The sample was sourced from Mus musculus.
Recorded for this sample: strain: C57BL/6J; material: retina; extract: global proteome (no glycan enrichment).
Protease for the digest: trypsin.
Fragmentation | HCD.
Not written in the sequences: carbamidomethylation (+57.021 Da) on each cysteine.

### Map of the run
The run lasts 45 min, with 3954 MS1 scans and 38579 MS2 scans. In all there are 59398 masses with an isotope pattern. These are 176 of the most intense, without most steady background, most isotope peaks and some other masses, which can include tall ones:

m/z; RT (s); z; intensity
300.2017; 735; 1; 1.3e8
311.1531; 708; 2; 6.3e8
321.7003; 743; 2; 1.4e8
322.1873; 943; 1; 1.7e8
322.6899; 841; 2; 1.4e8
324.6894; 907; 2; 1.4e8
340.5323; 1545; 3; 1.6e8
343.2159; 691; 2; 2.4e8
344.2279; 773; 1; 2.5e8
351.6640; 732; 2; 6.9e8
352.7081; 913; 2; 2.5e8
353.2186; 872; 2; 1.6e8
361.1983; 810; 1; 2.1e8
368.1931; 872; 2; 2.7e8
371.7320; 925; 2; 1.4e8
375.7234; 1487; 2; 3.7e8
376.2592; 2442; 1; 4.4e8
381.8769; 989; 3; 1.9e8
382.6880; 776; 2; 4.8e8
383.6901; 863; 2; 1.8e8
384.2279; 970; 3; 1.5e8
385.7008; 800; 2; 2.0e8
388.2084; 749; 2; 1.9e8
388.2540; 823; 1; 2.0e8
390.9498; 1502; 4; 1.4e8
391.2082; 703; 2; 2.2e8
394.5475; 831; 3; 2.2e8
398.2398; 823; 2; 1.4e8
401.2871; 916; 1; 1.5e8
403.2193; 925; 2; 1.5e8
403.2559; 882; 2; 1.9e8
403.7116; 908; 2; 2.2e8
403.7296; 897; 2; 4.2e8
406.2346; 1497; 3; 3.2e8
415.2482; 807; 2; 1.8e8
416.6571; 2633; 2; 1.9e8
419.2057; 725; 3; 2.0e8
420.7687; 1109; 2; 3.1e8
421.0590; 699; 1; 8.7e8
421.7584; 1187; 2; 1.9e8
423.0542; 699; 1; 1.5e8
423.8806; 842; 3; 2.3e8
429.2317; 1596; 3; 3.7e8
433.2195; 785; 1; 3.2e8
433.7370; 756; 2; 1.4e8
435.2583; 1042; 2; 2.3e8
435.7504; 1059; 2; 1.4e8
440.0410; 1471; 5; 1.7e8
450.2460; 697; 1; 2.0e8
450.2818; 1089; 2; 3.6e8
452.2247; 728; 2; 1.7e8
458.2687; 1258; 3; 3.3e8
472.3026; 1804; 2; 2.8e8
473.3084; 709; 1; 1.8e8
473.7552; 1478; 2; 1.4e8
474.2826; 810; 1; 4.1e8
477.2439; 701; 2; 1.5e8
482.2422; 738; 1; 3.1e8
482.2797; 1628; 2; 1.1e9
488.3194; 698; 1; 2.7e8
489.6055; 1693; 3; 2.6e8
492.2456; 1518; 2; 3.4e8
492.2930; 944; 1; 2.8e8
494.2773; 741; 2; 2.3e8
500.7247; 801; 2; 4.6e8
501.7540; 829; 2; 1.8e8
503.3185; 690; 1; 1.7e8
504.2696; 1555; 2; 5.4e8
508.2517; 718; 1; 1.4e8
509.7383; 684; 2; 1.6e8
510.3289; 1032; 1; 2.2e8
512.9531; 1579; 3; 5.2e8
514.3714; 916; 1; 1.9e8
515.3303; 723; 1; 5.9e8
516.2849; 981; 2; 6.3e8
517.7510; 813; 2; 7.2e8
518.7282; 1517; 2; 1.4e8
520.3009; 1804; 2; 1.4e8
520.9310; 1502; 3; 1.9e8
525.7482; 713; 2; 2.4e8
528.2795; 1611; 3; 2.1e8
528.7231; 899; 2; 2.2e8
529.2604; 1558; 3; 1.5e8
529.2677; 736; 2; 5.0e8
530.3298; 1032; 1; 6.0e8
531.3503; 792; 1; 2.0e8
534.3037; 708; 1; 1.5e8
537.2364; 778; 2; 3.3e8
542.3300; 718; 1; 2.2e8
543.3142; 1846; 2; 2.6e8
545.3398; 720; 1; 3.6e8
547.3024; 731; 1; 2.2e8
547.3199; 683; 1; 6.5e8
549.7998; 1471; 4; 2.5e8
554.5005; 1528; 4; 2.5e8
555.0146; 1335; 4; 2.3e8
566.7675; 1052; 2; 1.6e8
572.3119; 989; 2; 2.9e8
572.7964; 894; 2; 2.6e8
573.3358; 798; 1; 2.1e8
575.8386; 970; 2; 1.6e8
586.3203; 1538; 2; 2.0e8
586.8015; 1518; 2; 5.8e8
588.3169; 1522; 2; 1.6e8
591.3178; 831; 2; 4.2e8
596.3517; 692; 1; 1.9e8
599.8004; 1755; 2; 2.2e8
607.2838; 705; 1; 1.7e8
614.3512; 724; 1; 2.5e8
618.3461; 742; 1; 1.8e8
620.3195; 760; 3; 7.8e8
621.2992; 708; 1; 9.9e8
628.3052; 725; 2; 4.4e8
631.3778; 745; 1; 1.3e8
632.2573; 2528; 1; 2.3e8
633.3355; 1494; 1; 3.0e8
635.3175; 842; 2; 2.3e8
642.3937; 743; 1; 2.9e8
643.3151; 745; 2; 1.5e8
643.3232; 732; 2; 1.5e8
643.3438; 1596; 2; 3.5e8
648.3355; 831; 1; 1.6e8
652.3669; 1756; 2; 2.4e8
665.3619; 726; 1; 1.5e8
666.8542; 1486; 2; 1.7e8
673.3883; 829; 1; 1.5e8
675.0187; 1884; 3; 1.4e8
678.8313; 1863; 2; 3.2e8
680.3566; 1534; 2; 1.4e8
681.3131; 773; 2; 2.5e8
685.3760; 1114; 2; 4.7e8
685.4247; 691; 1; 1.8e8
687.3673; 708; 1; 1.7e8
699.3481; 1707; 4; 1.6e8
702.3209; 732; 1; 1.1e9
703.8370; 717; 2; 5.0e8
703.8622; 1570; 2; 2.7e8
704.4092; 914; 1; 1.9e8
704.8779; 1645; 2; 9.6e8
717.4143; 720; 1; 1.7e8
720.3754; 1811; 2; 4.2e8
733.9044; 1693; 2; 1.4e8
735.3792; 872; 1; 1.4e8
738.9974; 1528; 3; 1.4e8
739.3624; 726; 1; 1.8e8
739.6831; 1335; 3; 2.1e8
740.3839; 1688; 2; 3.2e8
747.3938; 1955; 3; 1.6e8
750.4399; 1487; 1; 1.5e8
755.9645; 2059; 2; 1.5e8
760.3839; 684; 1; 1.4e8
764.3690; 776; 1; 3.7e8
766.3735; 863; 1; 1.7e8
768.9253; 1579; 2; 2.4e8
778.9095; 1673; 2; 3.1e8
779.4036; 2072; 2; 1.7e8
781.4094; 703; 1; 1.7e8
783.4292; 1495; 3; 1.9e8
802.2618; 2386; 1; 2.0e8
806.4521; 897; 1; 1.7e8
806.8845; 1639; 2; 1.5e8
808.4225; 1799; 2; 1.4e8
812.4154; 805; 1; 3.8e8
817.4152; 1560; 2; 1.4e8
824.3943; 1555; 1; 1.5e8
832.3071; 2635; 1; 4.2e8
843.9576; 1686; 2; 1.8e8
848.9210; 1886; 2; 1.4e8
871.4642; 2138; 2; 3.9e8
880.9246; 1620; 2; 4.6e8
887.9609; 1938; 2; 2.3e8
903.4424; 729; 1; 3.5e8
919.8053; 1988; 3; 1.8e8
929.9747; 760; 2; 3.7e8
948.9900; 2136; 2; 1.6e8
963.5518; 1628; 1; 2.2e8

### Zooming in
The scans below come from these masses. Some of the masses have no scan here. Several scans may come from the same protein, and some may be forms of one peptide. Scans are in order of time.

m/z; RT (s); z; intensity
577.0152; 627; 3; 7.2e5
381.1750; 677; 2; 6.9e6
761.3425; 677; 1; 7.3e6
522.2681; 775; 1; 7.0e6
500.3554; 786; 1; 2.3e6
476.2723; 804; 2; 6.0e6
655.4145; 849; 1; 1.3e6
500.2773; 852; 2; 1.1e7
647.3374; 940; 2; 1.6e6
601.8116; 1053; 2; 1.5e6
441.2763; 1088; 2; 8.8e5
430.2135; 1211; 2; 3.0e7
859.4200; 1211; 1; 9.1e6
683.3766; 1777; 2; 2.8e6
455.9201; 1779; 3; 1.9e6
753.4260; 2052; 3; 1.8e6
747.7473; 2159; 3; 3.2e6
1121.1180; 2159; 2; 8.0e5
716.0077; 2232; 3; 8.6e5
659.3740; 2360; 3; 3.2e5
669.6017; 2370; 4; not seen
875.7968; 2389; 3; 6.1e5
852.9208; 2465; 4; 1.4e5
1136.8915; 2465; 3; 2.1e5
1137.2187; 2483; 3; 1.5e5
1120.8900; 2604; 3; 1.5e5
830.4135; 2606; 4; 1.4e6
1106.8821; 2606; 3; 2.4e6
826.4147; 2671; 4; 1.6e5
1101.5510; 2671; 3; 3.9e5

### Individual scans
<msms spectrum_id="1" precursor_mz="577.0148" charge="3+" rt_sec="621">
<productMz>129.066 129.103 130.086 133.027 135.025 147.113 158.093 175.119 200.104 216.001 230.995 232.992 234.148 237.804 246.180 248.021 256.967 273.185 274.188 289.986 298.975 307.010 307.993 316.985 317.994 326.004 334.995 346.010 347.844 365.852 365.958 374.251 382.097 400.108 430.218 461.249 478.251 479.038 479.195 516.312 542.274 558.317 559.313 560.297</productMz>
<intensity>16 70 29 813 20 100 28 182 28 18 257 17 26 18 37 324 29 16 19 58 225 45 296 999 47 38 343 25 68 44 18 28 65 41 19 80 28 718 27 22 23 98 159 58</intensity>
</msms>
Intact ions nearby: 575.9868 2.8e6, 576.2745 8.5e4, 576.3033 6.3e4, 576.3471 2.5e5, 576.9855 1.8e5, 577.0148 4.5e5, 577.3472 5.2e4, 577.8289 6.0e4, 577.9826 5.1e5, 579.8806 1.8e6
Proposed peptide: not identified

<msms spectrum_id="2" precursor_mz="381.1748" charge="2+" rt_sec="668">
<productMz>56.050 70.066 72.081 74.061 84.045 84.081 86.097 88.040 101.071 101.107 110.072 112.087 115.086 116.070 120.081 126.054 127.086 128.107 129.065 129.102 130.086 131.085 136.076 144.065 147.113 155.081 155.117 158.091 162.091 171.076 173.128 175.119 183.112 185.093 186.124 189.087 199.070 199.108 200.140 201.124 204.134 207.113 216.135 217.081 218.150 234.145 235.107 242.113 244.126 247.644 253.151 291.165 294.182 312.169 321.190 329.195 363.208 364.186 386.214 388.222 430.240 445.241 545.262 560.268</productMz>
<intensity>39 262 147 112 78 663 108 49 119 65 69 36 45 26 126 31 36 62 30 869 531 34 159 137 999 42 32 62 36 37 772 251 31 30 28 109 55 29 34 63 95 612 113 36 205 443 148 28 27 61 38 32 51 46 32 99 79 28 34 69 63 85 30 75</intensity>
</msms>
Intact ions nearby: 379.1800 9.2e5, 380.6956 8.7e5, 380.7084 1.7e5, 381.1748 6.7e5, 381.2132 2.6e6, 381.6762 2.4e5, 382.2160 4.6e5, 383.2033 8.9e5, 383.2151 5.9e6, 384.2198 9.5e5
Proposed peptide: DTDTPGR
Conf.: 90%
Matched peaks: y1+ +R = 175.119, y3+ +PG = 329.195, y4+ +T = 430.240, y5+ +D = 545.262, b2+ +DT = 217.081, y1-NH3+ = 158.091, y3-NH3+ = 312.169, y4-NH3++ = 207.113, b2-H2O+ = 199.070, a1+ = 88.040, a2+ = 189.087, Imm-P = 70.066, Imm-T = 74.061, Imm-R-NH3 = 112.087

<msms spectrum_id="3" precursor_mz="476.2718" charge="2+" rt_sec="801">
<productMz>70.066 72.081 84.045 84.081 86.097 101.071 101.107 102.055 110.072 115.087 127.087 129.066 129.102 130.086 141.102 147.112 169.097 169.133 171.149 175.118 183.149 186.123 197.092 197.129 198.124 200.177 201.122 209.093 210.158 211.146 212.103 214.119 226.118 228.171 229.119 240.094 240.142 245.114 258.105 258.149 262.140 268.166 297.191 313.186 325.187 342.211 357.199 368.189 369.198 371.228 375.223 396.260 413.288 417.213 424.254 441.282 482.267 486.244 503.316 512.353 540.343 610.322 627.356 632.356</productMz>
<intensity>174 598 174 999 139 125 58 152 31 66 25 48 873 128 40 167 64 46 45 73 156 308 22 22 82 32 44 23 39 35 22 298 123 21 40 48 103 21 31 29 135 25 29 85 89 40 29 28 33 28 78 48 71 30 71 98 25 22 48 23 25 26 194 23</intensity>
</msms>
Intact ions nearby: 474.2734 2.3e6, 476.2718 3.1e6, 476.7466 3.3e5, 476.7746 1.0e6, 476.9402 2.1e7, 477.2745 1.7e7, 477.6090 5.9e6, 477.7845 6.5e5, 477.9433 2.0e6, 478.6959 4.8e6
Proposed peptide: VPQPLNQR
Conf.: 55%
Matched peaks: y1+ +R = 175.118, y5+ = 627.356, b2+ +VP = 197.129, b3+ +Q = 325.187, y5-NH3+ = 610.322, a2+ = 169.133, a3+ = 297.191, Imm-P = 70.066, Imm-V = 72.081, Imm-Q-NH3 = 84.045, Imm-L/I = 86.097, Imm-Q = 101.071
Further peaks fit a co-eluting peptide: KVNVVEQEKIDK, charge 3, m/z 476.94; its peaks: y1+ = 147.112, b2+ = 228.171, y2+ = 262.140, b3+ = 342.211, y3+ = 375.223, b4+ = 441.282, y4+ = 503.316, y5+ = 632.356

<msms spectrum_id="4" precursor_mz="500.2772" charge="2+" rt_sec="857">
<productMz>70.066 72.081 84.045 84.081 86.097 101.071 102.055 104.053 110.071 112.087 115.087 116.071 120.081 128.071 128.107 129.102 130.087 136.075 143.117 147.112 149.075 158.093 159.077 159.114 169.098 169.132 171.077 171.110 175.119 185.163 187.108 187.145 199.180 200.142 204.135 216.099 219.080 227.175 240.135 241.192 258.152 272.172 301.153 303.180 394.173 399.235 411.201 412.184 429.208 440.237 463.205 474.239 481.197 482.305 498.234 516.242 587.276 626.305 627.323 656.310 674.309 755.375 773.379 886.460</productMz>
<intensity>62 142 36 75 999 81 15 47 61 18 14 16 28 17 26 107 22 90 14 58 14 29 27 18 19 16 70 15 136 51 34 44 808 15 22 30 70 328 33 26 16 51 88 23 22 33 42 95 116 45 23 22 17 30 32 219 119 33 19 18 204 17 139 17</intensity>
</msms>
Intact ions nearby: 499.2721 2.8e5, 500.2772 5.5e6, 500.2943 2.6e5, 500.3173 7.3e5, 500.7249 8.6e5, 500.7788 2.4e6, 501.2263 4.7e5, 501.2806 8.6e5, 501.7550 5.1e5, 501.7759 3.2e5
Proposed peptide: LLVDSNNPK
Conf.: 60%
Matched peaks: y1+ +K = 147.112, y6+ = 674.309, y7+ +V = 773.379, y8+ +L = 886.460, b2+ +LL = 227.175, y1-H2O+ = 129.102, y1-NH3+ = 130.087, a2+ = 199.180, Imm-P = 70.066, Imm-V = 72.081, Imm-K-NH3 = 84.081, Imm-L/I = 86.097

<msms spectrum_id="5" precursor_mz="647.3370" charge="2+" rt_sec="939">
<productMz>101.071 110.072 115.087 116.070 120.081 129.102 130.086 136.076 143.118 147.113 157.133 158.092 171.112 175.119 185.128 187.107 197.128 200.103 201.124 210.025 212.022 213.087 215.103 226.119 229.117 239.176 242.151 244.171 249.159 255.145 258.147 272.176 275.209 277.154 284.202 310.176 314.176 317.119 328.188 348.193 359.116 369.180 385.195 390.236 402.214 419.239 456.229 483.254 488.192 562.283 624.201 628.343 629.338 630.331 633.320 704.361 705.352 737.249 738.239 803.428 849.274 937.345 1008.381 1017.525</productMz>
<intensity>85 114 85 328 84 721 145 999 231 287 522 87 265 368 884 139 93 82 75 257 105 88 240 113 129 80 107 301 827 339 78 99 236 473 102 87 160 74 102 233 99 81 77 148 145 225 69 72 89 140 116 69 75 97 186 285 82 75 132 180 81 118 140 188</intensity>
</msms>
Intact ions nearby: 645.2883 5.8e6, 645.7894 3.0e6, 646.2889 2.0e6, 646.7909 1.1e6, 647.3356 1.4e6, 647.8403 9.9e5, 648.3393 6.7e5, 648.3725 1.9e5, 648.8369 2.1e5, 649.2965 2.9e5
Proposed peptide: YLAE(+14.02)VAAGDDKK
Conf.: 90%
Matched peaks: y1+ +K = 147.113, y2+ +K = 275.209, y3+ +D = 390.236, y5+ +GD = 562.283, y6+ +A = 633.320, y7+ +A = 704.361, y8+ +V = 803.428, y8++ = 402.214, y10+ +AE(+14.02) = 1017.525, b2+ +YL = 277.154, b3+ +A = 348.193, y1-H2O+ = 129.102, y1-NH3+ = 130.086, a2+ = 249.159, int AAG = 200.103, int VAA = 242.151, int LAE(+14.02)-H2O = 310.176, int LAE(+14.02) = 328.188, Imm-Y = 136.076

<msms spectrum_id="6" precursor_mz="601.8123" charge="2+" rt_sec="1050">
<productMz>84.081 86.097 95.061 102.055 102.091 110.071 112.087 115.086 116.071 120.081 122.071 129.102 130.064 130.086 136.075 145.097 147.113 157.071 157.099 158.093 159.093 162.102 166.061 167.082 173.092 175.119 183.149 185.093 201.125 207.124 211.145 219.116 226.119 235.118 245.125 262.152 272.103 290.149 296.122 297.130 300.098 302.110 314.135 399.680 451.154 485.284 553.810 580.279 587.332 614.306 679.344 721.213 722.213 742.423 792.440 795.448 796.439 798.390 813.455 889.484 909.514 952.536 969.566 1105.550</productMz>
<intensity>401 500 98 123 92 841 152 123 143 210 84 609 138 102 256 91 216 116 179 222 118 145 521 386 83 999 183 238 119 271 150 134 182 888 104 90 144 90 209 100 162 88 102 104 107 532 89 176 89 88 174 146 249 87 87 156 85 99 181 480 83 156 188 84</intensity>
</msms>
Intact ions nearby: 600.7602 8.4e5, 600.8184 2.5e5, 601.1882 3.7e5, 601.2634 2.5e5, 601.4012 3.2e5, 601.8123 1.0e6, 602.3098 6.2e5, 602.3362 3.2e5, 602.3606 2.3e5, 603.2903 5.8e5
Proposed peptide: PSEPLVQNYR
Conf.: 99%
Matched peaks: y1+ +R = 175.119, y4+ +QNY = 580.279, y5+ +V = 679.344, y6+ +L = 792.440, y7+ +P = 889.484, y9+ +SE = 1105.550, b2+ +PS = 185.093, b3+ +E = 314.135, y1-NH3+ = 158.093, b2-H2O+ = 167.082, b3-H2O+ = 296.122, a2+ = 157.099, Imm-L/I = 86.097, Imm-E = 102.055, Imm-R-NH3 = 112.087, Imm-Y = 136.075

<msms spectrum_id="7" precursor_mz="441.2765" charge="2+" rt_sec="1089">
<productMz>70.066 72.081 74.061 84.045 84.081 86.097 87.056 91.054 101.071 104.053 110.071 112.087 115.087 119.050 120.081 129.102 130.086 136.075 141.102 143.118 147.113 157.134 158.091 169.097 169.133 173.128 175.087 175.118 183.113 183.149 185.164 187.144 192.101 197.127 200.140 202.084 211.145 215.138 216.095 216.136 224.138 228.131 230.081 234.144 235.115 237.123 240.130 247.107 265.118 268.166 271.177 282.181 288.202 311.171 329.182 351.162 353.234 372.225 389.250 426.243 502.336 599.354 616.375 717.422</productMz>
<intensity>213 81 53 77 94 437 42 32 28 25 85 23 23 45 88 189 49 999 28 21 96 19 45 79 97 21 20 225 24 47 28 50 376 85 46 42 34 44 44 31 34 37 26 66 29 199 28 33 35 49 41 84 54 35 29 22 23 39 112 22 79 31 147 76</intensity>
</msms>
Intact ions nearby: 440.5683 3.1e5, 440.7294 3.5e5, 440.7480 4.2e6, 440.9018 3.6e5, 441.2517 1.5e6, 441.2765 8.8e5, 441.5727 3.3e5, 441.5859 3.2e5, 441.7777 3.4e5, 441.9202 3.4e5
Proposed peptide: none found

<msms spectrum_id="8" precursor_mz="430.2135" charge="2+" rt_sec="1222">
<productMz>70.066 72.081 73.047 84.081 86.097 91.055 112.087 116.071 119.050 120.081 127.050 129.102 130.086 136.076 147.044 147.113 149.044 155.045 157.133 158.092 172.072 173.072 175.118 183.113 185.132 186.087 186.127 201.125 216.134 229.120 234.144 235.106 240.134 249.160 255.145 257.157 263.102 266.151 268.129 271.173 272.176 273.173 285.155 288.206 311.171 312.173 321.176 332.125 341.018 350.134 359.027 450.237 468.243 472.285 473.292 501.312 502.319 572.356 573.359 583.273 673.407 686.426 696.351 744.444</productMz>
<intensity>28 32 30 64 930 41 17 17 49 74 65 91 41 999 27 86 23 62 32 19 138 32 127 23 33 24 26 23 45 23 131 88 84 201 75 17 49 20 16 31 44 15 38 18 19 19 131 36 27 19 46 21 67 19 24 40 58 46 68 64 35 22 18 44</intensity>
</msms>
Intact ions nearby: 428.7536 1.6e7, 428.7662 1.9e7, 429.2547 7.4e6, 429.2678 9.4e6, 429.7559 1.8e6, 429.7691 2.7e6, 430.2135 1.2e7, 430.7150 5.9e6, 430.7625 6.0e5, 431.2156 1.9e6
Proposed peptide: YLDFSSK
Conf.: 99%
Matched peaks: y1+ +K = 147.113, y2+ +S = 234.144, y3+ +S = 321.176, y4+ +F = 468.243, y5+ +D = 583.273, y6+ +L = 696.351, y1-H2O+ = 129.102, y1-NH3+ = 130.086, y2-H2O+ = 216.134, y4-H2O+ = 450.237, a2+ = 249.160, int LD-CO = 201.125, int LD = 229.120, int FS = 235.106, int DF = 263.102, int DFS-H2O = 332.125, int DFS = 350.134, Imm-K-NH3 = 84.081, Imm-L/I = 86.097, Imm-F = 120.081, Imm-Y = 136.076

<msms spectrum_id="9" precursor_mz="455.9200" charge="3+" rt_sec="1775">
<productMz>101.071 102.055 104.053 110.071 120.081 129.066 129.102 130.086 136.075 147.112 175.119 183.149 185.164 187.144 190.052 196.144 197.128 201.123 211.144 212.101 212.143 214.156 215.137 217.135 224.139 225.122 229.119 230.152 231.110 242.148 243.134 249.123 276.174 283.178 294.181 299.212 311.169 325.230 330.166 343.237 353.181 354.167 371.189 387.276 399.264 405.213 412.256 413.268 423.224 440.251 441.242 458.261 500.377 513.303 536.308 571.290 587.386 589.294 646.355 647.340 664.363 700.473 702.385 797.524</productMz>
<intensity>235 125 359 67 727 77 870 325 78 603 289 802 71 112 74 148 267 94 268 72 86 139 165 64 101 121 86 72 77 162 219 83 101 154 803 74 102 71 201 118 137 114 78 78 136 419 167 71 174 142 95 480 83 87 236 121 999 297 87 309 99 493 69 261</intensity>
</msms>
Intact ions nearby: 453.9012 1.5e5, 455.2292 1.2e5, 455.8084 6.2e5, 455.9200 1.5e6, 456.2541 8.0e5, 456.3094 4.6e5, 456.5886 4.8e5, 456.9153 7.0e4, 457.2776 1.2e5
Proposed peptide: KTIDMLQIEFK
Conf.: 99%
Matched peaks: y1+ +K = 147.112, y2+ +F = 294.181, y3+ +E = 423.224, y4+ +I = 536.308, y5+ +Q = 664.363, b2+ +KT = 230.152, b3+ +I = 343.237, b4+ +D = 458.261, b5+ +M = 589.294, b6+ +L = 702.385, y1-H2O+ = 129.102, y1-NH3+ = 130.086, y3-H2O+ = 405.213, y5-H2O+ = 646.355, y5-NH3+ = 647.340, b2-H2O+ = 212.143, b4-H2O+ = 440.251, b5-H2O+ = 571.290, int TI-CO = 187.144, int TI-H2O = 197.128, int ID-CO = 201.123, int LQ-CO = 214.156, int TI = 215.137, int IE-H2O = 225.122, int ID = 229.119, int LQ = 242.148, int IE = 243.134, int TID = 330.166, Imm-Q = 101.071, Imm-E = 102.055, Imm-M = 104.053, Imm-F = 120.081

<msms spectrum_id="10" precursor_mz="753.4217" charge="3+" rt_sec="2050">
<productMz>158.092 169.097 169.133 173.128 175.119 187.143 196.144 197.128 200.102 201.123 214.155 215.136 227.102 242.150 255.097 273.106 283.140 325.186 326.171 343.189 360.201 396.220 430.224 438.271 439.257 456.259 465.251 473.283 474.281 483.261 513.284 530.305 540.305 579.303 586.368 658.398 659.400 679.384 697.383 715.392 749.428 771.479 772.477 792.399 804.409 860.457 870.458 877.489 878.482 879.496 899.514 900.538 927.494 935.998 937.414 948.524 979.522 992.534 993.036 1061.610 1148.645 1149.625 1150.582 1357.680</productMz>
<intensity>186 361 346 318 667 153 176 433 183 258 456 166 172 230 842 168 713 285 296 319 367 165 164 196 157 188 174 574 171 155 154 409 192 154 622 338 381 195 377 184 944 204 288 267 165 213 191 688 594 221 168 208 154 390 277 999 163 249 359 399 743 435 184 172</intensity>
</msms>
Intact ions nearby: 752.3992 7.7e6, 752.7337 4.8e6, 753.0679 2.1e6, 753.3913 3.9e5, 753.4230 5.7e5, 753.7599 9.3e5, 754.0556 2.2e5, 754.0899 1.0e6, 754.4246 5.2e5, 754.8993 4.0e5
Proposed peptide: QITITGTPANISLAQYLINAR
Conf.: 99%
Matched peaks: y1+ +R = 175.119, y3+ +NA = 360.201, y4+ +I = 473.283, y5+ +L = 586.368, y6+ +Y = 749.428, y7+ +Q = 877.489, y8+ +A = 948.524, y9+ +L = 1061.610, y10+ +S = 1148.645, b2+ +QI = 242.150, b7+ = 715.392, y1-NH3+ = 158.092, y4-NH3+ = 456.259, y7-NH3+ = 860.457, y12-H2O++ = 679.384, b3-H2O+ = 325.186, b3-NH3+ = 326.171, b4-H2O+ = 438.271, b4-NH3+ = 439.257, b5-NH3+ = 540.305, b7-H2O+ = 697.383, b10-H2O+ = 979.522, a2+ = 214.155, int PA = 169.097, int IS-CO = 173.128, int AQ = 200.102, int IS = 201.123, int PAN = 283.140

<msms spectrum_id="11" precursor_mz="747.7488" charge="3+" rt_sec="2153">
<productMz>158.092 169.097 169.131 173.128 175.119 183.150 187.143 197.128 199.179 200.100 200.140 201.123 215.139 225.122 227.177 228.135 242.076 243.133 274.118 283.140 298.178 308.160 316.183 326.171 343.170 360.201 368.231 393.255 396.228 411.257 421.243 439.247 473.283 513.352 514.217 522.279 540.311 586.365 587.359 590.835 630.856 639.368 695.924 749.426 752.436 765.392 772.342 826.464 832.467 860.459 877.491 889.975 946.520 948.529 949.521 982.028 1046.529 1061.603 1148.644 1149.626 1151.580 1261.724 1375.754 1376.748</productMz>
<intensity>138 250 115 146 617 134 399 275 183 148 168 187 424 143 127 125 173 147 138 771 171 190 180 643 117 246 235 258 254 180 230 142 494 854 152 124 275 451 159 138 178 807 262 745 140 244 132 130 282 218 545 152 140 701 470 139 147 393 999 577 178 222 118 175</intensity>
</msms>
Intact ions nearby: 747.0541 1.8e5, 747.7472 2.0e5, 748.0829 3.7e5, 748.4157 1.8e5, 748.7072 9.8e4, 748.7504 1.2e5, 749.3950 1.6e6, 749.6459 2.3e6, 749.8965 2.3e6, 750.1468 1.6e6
Relative to scan 10, the neutral mass is about 17.02 Da lighter. Shared peaks include that scan's y3+, y4+, y5+, y6+, y7+, y8+, y9+ and y10+.
Proposed peptide: (-17.03)-QITITGTPANISLAQYLINAR
Conf.: 99%
Matched peaks: y1+ +R = 175.119, y3+ +NA = 360.201, y4+ +I = 473.283, y5+ +L = 586.365, y6+ +Y = 749.426, y7+ +Q = 877.491, y8+ +A = 948.529, y9+ +L = 1061.603, y10+ +S = 1148.644, y11+ +I = 1261.724, y12+ +N = 1375.754, b2+ +(-17.03)-QI = 225.122, b3+ +T = 326.171, b4+ +I = 439.247, b5+ +T = 540.311, y1-NH3+ = 158.092, y3-NH3+ = 343.170, y7-NH3+ = 860.459, y18-H2O++ = 949.521, b3-H2O+ = 308.160, b4-H2O+ = 421.243, a2+ = 197.128, a3+ = 298.178, a4+ = 411.257, int PA = 169.097, int IS-CO = 173.128, int IT-CO = 187.143, int LI-CO = 199.179, int NI-CO = 200.140, int IS = 201.123, int IT = 215.139, int LI = 227.177, int NI = 228.135, int PAN = 283.140, y12+ isotope = 1376.748

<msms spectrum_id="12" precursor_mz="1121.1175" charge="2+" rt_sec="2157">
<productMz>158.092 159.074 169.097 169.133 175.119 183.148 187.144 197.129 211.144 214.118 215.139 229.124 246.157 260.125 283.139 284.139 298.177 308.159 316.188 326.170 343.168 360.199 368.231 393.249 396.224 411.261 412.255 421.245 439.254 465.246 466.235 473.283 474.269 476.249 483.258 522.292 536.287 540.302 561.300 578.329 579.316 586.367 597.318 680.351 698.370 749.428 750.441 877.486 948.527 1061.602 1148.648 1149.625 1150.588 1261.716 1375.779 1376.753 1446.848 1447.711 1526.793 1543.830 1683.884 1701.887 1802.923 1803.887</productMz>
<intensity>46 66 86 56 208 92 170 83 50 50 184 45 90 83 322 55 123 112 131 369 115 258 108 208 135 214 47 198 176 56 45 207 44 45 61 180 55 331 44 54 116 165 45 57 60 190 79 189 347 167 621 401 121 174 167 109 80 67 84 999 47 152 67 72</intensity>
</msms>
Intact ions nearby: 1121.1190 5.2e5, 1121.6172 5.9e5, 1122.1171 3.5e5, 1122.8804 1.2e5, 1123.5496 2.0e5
Same neutral mass as scan 11, at another charge and at about the same time. The peaks in common include scan 11's y5+, y6+, y7+, y8+, y9+, y10+, y11+ and y12+.
Proposed peptide: (-17.03)-QITITGTPANISLAQYLINAR
Conf.: 99%
Matched peaks: y1+ +R = 175.119, y2+ +A = 246.157, y3+ +N = 360.199, y4+ +I = 473.283, y5+ +L = 586.367, y6+ +Y = 749.428, y7+ +Q = 877.486, y8+ +A = 948.527, y9+ +L = 1061.602, y10+ +S = 1148.648, y11+ +I = 1261.716, y12+ +N = 1375.779, b3+ +(-17.03)-QIT = 326.170, b4+ +I = 439.254, b5+ +T = 540.302, b6+ +G = 597.318, b7+ +T = 698.370, y1-NH3+ = 158.092, y3-NH3+ = 343.168, b3-H2O+ = 308.159, b4-H2O+ = 421.245, b5-H2O+ = 522.292, b6-H2O+ = 579.316, b7-H2O+ = 680.351, a2+ = 197.129, a3+ = 298.177, a4+ = 411.261, int TG = 159.074, int PA = 169.097, int IT-CO = 187.144, int IT = 215.139, int TGT = 260.125, int PAN = 283.139, int TIT = 316.188, int PANI = 396.224, int LINA = 412.255, int LAQY = 476.249, int PANIS = 483.258

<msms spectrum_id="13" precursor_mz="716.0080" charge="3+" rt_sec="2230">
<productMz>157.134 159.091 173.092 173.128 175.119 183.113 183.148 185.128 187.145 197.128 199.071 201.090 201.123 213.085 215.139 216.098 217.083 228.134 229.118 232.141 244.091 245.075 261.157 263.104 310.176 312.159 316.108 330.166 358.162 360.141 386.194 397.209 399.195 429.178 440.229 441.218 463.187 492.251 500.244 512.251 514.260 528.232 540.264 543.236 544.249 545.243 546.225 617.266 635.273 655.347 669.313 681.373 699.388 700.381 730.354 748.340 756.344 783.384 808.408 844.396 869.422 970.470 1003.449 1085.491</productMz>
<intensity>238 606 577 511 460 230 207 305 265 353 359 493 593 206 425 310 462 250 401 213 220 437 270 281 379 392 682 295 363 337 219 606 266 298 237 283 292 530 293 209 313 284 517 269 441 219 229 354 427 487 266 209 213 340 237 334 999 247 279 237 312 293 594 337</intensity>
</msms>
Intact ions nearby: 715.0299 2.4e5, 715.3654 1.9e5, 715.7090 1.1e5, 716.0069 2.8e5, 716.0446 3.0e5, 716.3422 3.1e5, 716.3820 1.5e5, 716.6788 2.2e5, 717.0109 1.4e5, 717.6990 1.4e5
Proposed peptide: TAFDEAIAELDTLSEE(+14.02)SYK
Conf.: 80%
Other contenders: TAFDEAIAELDTLSE(+14.02)ESYK (5%)
The site of the modification is ambiguous.
Matched peaks, assuming the first: y2+ +YK = 310.176, y3+ +S = 397.209, y4+ +E(+14.02) = 540.264, y5+ +E = 669.313, y6+ +S = 756.344, y7+ +L = 869.422, y8+ +T = 970.470, y9+ +D = 1085.491, b2+ +TA = 173.092, b6+ = 635.273, b7+ +I = 748.340, y14-NH3++ = 783.384, b5-H2O+ = 546.225, b6-H2O+ = 617.266, b7-H2O+ = 730.354, int LDT = 330.166, int ELD = 358.162, int SEE(+14.02) = 360.141

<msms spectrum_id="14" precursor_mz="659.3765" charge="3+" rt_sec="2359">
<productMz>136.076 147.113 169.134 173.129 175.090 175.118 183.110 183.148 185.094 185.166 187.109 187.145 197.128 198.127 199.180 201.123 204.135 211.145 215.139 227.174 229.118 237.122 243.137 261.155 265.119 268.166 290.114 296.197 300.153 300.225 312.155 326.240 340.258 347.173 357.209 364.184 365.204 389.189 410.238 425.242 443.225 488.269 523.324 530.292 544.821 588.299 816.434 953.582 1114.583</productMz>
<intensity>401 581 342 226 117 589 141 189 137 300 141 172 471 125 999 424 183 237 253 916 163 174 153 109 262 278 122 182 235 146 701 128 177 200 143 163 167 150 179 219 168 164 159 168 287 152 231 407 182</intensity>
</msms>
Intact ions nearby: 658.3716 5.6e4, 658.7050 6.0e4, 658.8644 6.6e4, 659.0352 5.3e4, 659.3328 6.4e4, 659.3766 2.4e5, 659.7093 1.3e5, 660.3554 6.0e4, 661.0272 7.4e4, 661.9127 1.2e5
Proposed peptide: none found

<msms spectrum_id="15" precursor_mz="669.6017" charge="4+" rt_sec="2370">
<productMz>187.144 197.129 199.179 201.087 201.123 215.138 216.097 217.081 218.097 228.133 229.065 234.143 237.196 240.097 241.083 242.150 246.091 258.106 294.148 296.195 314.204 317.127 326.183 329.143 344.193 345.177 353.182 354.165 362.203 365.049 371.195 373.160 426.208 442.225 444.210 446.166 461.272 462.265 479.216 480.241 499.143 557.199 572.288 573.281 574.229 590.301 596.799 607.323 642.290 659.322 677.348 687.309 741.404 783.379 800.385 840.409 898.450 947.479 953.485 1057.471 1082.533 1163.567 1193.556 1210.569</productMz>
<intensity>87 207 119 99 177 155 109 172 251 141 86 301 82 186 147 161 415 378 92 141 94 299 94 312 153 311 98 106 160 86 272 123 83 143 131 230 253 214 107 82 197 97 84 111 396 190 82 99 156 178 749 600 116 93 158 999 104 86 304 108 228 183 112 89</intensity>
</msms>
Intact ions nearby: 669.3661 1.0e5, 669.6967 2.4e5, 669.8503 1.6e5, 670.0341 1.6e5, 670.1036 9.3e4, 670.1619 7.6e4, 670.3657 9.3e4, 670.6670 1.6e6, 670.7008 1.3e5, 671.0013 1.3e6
Proposed peptide: unassigned

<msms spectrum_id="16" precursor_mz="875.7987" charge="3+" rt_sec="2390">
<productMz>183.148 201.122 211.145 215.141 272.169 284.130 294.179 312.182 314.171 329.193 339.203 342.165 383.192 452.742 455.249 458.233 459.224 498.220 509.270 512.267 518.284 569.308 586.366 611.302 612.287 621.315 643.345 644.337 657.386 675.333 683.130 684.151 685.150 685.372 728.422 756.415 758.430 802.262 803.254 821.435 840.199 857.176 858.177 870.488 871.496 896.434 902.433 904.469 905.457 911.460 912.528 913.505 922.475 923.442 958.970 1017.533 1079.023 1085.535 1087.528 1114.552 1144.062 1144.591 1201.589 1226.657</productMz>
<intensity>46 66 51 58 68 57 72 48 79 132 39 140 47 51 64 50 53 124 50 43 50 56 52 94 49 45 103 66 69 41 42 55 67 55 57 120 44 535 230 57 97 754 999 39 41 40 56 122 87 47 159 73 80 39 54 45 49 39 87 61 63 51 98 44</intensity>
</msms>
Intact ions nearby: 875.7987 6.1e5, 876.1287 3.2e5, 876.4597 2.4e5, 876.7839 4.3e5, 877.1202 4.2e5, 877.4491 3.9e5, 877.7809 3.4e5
Proposed peptide: not identified

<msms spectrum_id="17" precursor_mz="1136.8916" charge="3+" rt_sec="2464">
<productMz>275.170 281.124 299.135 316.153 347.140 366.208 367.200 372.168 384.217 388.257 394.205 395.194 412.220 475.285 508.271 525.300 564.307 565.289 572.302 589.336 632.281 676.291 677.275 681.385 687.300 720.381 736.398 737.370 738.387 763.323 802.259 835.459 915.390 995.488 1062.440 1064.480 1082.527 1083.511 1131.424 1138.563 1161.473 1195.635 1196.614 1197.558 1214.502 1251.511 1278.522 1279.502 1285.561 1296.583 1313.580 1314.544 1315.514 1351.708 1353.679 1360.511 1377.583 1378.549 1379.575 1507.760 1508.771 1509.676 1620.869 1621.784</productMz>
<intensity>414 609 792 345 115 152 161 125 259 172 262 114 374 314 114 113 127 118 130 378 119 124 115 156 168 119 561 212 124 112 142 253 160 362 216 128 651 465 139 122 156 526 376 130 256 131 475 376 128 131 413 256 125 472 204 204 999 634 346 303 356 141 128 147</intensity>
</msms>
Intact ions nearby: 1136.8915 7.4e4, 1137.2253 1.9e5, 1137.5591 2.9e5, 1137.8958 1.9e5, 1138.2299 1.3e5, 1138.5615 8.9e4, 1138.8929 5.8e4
Proposed peptide: SEVM(+15.99)NNSESHFVPNSLIGVGVLSCVFNSLAGK
Conf.: 90%
Matched peaks: y3+ +AGK = 275.170, y4+ +L = 388.257, y5+ +S = 475.285, y6+ +N = 589.336, y7+ +F = 736.398, y8+ +V = 835.459, y9+ +C = 995.488, y10+ +S = 1082.527, y11+ +L = 1195.635, y13+ +GV = 1351.708, y16+ +IGV = 1620.869, b3+ +SEV = 316.153, b10+ = 1131.424, b11+ +F = 1278.522, b12+ +V = 1377.583, y6-NH3+ = 572.302, b11-CH4SO+ = 1214.502, b12-CH4SO+ = 1313.580, int PNS-H2O = 281.124, int PNS = 299.135, int SCV = 347.140, int SHF = 372.168, int PNSL = 412.220, int PNSLI = 525.300

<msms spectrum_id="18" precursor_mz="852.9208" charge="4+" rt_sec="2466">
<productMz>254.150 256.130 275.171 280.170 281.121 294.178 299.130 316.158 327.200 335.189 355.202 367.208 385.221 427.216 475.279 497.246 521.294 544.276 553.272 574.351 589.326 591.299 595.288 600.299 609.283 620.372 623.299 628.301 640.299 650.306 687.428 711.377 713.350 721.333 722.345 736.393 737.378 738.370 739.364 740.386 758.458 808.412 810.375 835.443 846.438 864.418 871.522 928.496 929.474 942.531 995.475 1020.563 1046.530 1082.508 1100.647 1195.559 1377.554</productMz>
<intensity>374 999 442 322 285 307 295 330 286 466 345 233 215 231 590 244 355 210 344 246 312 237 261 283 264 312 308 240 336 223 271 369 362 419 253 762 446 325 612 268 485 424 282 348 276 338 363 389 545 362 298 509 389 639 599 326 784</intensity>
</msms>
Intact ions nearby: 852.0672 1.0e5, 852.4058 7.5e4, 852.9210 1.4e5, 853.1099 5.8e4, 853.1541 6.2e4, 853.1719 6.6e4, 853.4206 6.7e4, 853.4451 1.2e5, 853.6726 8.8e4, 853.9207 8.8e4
The same neutral mass as scan 17, in a different charge state and at about the same time. Recurring here: that scan's b12+, y3+, y5+, y6+, y7+, y8+, y9+ and y10+.
Proposed peptide: SEVM(+15.99)NNSESHFVPNSLIGVGVLSCVFNSLAGK
Conf.: 60%
Matched peaks: y3+ +AGK = 275.171, y5+ +SL = 475.279, y6+ +N = 589.326, y7+ +F = 736.393, y8+ +V = 835.443, y9+ +C = 995.475, y10+ +S = 1082.508, b12+ = 1377.554
Further peaks fit a co-eluting peptide: NQDKNIVFSPLSISAALALVSLGAK, charge 3, m/z 852.82; its peaks: y6+ = 574.351, y7+ = 687.428, b6+ = 713.350, y12+ = 1100.647

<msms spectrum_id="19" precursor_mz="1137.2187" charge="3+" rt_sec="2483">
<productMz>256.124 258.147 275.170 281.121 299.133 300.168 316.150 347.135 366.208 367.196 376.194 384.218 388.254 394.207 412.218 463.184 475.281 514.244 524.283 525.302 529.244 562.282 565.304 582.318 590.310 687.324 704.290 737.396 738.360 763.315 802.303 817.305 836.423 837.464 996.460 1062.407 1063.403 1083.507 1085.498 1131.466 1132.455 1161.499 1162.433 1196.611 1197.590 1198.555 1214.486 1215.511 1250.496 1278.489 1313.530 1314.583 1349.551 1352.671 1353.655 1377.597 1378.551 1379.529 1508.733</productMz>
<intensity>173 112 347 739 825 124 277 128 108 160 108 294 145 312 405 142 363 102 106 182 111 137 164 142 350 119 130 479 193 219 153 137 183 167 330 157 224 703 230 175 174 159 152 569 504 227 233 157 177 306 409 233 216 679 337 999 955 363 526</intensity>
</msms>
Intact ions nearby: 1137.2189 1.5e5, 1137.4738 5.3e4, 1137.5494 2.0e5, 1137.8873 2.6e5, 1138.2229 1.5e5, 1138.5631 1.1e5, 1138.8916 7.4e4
Relative to scan 17, the neutral mass is about 0.98 Da heavier. Recurring here: that scan's b3+, b12+, y3+, y4+ and y5+. Shifted by that mass: that scan's y6+ to 590.310, y7+ to 737.396, y10+ to 1083.507, y11+ to 1196.611, y13+ to 1352.671.
Proposed peptide: SEVM(+15.99)NNSESHFVPNSLIGVGVLSCVFN(+0.98)SLAGK
Conf.: 90%
Matched peaks: y3+ +AGK = 275.170, y4+ +L = 388.254, y5+ +S = 475.281, y6+ +N(+0.98) = 590.310, y7+ +F = 737.396, y10+ +SCV = 1083.507, y11+ +L = 1196.611, y13+ +GV = 1352.671, b3+ +SEV = 316.150, b4+ +M(+15.99) = 463.184, b11+ = 1278.489, b12+ +V = 1377.597, y3-NH3+ = 258.147, int PNS-H2O = 281.121, int PNS = 299.133, int SCV = 347.135, int PNSL = 412.218, int PNSLI = 525.302, int PNSLIG = 582.318

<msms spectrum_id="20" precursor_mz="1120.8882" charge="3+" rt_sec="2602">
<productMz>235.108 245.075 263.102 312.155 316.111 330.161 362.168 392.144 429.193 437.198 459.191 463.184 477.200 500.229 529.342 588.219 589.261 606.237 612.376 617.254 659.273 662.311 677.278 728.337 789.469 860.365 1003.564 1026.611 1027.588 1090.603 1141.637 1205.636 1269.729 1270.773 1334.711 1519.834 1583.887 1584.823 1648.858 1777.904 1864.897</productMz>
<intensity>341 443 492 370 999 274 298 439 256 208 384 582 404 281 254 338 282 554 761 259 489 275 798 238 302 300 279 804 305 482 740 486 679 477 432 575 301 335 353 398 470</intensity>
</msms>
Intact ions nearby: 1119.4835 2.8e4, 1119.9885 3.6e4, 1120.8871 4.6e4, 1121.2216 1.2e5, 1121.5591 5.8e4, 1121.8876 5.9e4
Proposed peptide: (+42.01)-TAFDEAIAELDTLSEESYKDSTLIM(+15.99)QLLR
Conf.: 40%
Matched peaks: y4+ = 529.342, y6+ +IM(+15.99) = 789.469, y9+ +STL = 1090.603, y10+ +D = 1205.636, b3+ +(+42.01)-TAF = 362.168, b4+ +D = 477.200, b5+ +E = 606.237, b6+ +A = 677.278, y5-CH4SO+ = 612.376, y13-CH4SO+ = 1519.834, b4-H2O+ = 459.191, b5-H2O+ = 588.219, b6-H2O+ = 659.273, int LDT-H2O = 312.155, int DEA = 316.111, int LDT = 330.161, int FDE = 392.144, int DEAI = 429.193

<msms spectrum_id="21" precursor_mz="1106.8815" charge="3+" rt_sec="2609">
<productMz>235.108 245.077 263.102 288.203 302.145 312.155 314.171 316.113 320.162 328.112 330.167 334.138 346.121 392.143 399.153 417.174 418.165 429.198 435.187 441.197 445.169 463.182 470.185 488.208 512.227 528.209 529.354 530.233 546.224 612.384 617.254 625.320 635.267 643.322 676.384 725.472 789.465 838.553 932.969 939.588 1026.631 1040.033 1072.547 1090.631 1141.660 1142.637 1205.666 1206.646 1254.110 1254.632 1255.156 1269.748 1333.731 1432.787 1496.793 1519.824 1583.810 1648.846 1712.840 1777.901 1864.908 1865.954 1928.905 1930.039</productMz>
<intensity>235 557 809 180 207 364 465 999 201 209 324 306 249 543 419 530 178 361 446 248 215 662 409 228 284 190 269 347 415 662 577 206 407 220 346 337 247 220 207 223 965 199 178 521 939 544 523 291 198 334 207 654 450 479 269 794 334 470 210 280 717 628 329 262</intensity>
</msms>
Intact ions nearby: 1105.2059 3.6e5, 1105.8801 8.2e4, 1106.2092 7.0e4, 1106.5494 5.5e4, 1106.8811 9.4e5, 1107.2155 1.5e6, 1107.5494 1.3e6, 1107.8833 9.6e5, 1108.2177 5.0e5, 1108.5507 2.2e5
Proposed peptide: TAFDEAIAELDTLSEESYKDSTLIM(+15.99)QLLR
Conf.: 90%
Matched peaks: y2+ +LR = 288.203, y4+ +QL = 529.354, y5+ +M(+15.99) = 676.384, y6+ +I = 789.465, y9+ +STL = 1090.631, y10+ +D = 1205.666, y11+ +K = 1333.731, y12+ +Y = 1496.793, b3+ +TAF = 320.162, b4+ +D = 435.187, b6+ +EA = 635.267, y5-CH4SO+ = 612.384, y6-CH4SO+ = 725.472, y7-CH4SO+ = 838.553, y9-CH4SO+ = 1026.631, y10-CH4SO+ = 1141.660, y11-CH4SO+ = 1269.748, b3-H2O+ = 302.145, b4-H2O+ = 417.174, b5-H2O+ = 546.224, b6-H2O+ = 617.254, int LDT-H2O = 312.155, int EAI = 314.171, int DEA = 316.113, int LDT = 330.167, int AFD = 334.138, int FDE = 392.143, int DEAI = 429.198, int AFDE = 463.182

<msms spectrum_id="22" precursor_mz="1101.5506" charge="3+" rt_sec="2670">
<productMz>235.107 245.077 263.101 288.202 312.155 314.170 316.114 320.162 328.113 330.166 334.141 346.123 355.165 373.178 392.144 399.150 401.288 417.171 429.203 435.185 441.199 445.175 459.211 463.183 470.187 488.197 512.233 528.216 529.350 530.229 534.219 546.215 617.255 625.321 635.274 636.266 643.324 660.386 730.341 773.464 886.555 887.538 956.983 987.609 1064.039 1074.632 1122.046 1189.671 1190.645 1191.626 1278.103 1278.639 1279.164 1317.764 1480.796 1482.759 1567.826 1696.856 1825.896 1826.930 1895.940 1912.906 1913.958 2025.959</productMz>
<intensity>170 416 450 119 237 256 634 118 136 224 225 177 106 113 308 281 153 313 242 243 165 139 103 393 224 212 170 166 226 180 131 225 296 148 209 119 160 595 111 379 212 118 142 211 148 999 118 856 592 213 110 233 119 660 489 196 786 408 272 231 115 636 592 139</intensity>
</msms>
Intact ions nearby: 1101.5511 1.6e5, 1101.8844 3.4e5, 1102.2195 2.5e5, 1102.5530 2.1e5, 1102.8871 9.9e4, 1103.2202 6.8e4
Compared with scan 21, this peptide measures about 15.99 Da lighter. The peaks in common include scan 21's b3+, b4+, b6+, y2+ and y4+. Moved by the same mass: that scan's y5+ to 660.386, y6+ to 773.464, y9+ to 1074.632, y10+ to 1189.671, y11+ to 1317.764.
Proposed peptide: TAFDEAIAELDTLSEESYKDSTLIMQLLR
Conf.: 99%
Matched peaks: y2+ +LR = 288.202, y3+ +L = 401.288, y4+ +Q = 529.350, y5+ +M = 660.386, y6+ +I = 773.464, y7+ +L = 886.555, y8+ +T = 987.609, y9+ +S = 1074.632, y10+ +D = 1189.671, y11+ +K = 1317.764, y12+ +Y = 1480.796, y13+ +S = 1567.826, y16++ +SEE = 956.983, y18++ +TL = 1064.039, b3+ +TAF = 320.162, b4+ +D = 435.185, b6+ +EA = 635.274, y16-NH3+ = 1895.940, b4-H2O+ = 417.171, b5-H2O+ = 546.215, b6-H2O+ = 617.255, b7-H2O+ = 730.341, int FD-CO = 235.107, int DE = 245.077, int FD = 263.101, int LDT-H2O = 312.155, int EAI = 314.170, int DEA = 316.114, int SEE-H2O = 328.113, int LDT = 330.166, int AFD = 334.141, int SEE = 346.123, int FDE = 392.144, int ELDT = 459.211, int AFDE = 463.183

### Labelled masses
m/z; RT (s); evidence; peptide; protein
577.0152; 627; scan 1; unassigned; -
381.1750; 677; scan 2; DTDTPGR; Prph2
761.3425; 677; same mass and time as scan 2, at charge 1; DTDTPGR; Prph2
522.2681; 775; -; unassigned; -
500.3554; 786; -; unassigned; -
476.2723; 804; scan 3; VPQPLNQR (uncertain); Ca14, if the peptide is right
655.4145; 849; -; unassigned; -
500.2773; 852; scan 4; LLVDSNNPK (uncertain); Polr2a, if the peptide is right
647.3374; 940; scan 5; YLAE(+14.02)VAAGDDKK; Ywhaz
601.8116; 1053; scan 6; PSEPLVQNYR; Ca14
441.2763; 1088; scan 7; unassigned; -
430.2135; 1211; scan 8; YLDFSSK; Prph2
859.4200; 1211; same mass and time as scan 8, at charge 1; YLDFSSK; Prph2
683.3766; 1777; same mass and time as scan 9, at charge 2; KTIDMLQIEFK; Prph2
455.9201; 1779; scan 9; KTIDMLQIEFK; Prph2
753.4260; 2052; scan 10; QITITGTPANISLAQYLINAR; Pcbp3
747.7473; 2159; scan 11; (-17.03)-QITITGTPANISLAQYLINAR; Pcbp3
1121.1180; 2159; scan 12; (-17.03)-QITITGTPANISLAQYLINAR; Pcbp3
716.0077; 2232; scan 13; TAFDEAIAELDTLSEE(+14.02)SYK (site uncertain); Ywhaz
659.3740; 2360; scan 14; unassigned; -
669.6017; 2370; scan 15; unassigned; -
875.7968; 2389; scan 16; unassigned; -
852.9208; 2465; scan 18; SEVM(+15.99)NNSESHFVPNSLIGVGVLSCVFNSLAGK (uncertain); Prph2, if the peptide is right
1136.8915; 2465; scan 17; SEVM(+15.99)NNSESHFVPNSLIGVGVLSCVFNSLAGK; Prph2
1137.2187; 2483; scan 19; SEVM(+15.99)NNSESHFVPNSLIGVGVLSCVFN(+0.98)SLAGK; Prph2
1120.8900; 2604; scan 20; (+42.01)-TAFDEAIAELDTLSEESYKDSTLIM(+15.99)QLLR (only a guess); Ywhaz, if the peptide is right
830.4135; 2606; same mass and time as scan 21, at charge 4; TAFDEAIAELDTLSEESYKDSTLIM(+15.99)QLLR; Ywhaz
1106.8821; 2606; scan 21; TAFDEAIAELDTLSEESYKDSTLIM(+15.99)QLLR; Ywhaz
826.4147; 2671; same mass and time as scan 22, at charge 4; TAFDEAIAELDTLSEESYKDSTLIMQLLR; Ywhaz
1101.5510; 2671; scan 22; TAFDEAIAELDTLSEESYKDSTLIMQLLR; Ywhaz

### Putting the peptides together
- Scans 2, 8, 9, 17 and 19: 4 peptides of Peripherin-2 (Prph2, P15499). These scans cover residues 49-80, 143-149, 154-164 and 184-190 of its 346 residues. Scan 18 may belong here too.
- Scans 5, 13, 21 and 22: 3 peptides of 14-3-3 protein zeta/delta (Ywhaz, P63101). These scans cover residues 128-139 and 194-222 of its 245 residues. Scan 20 may belong here too.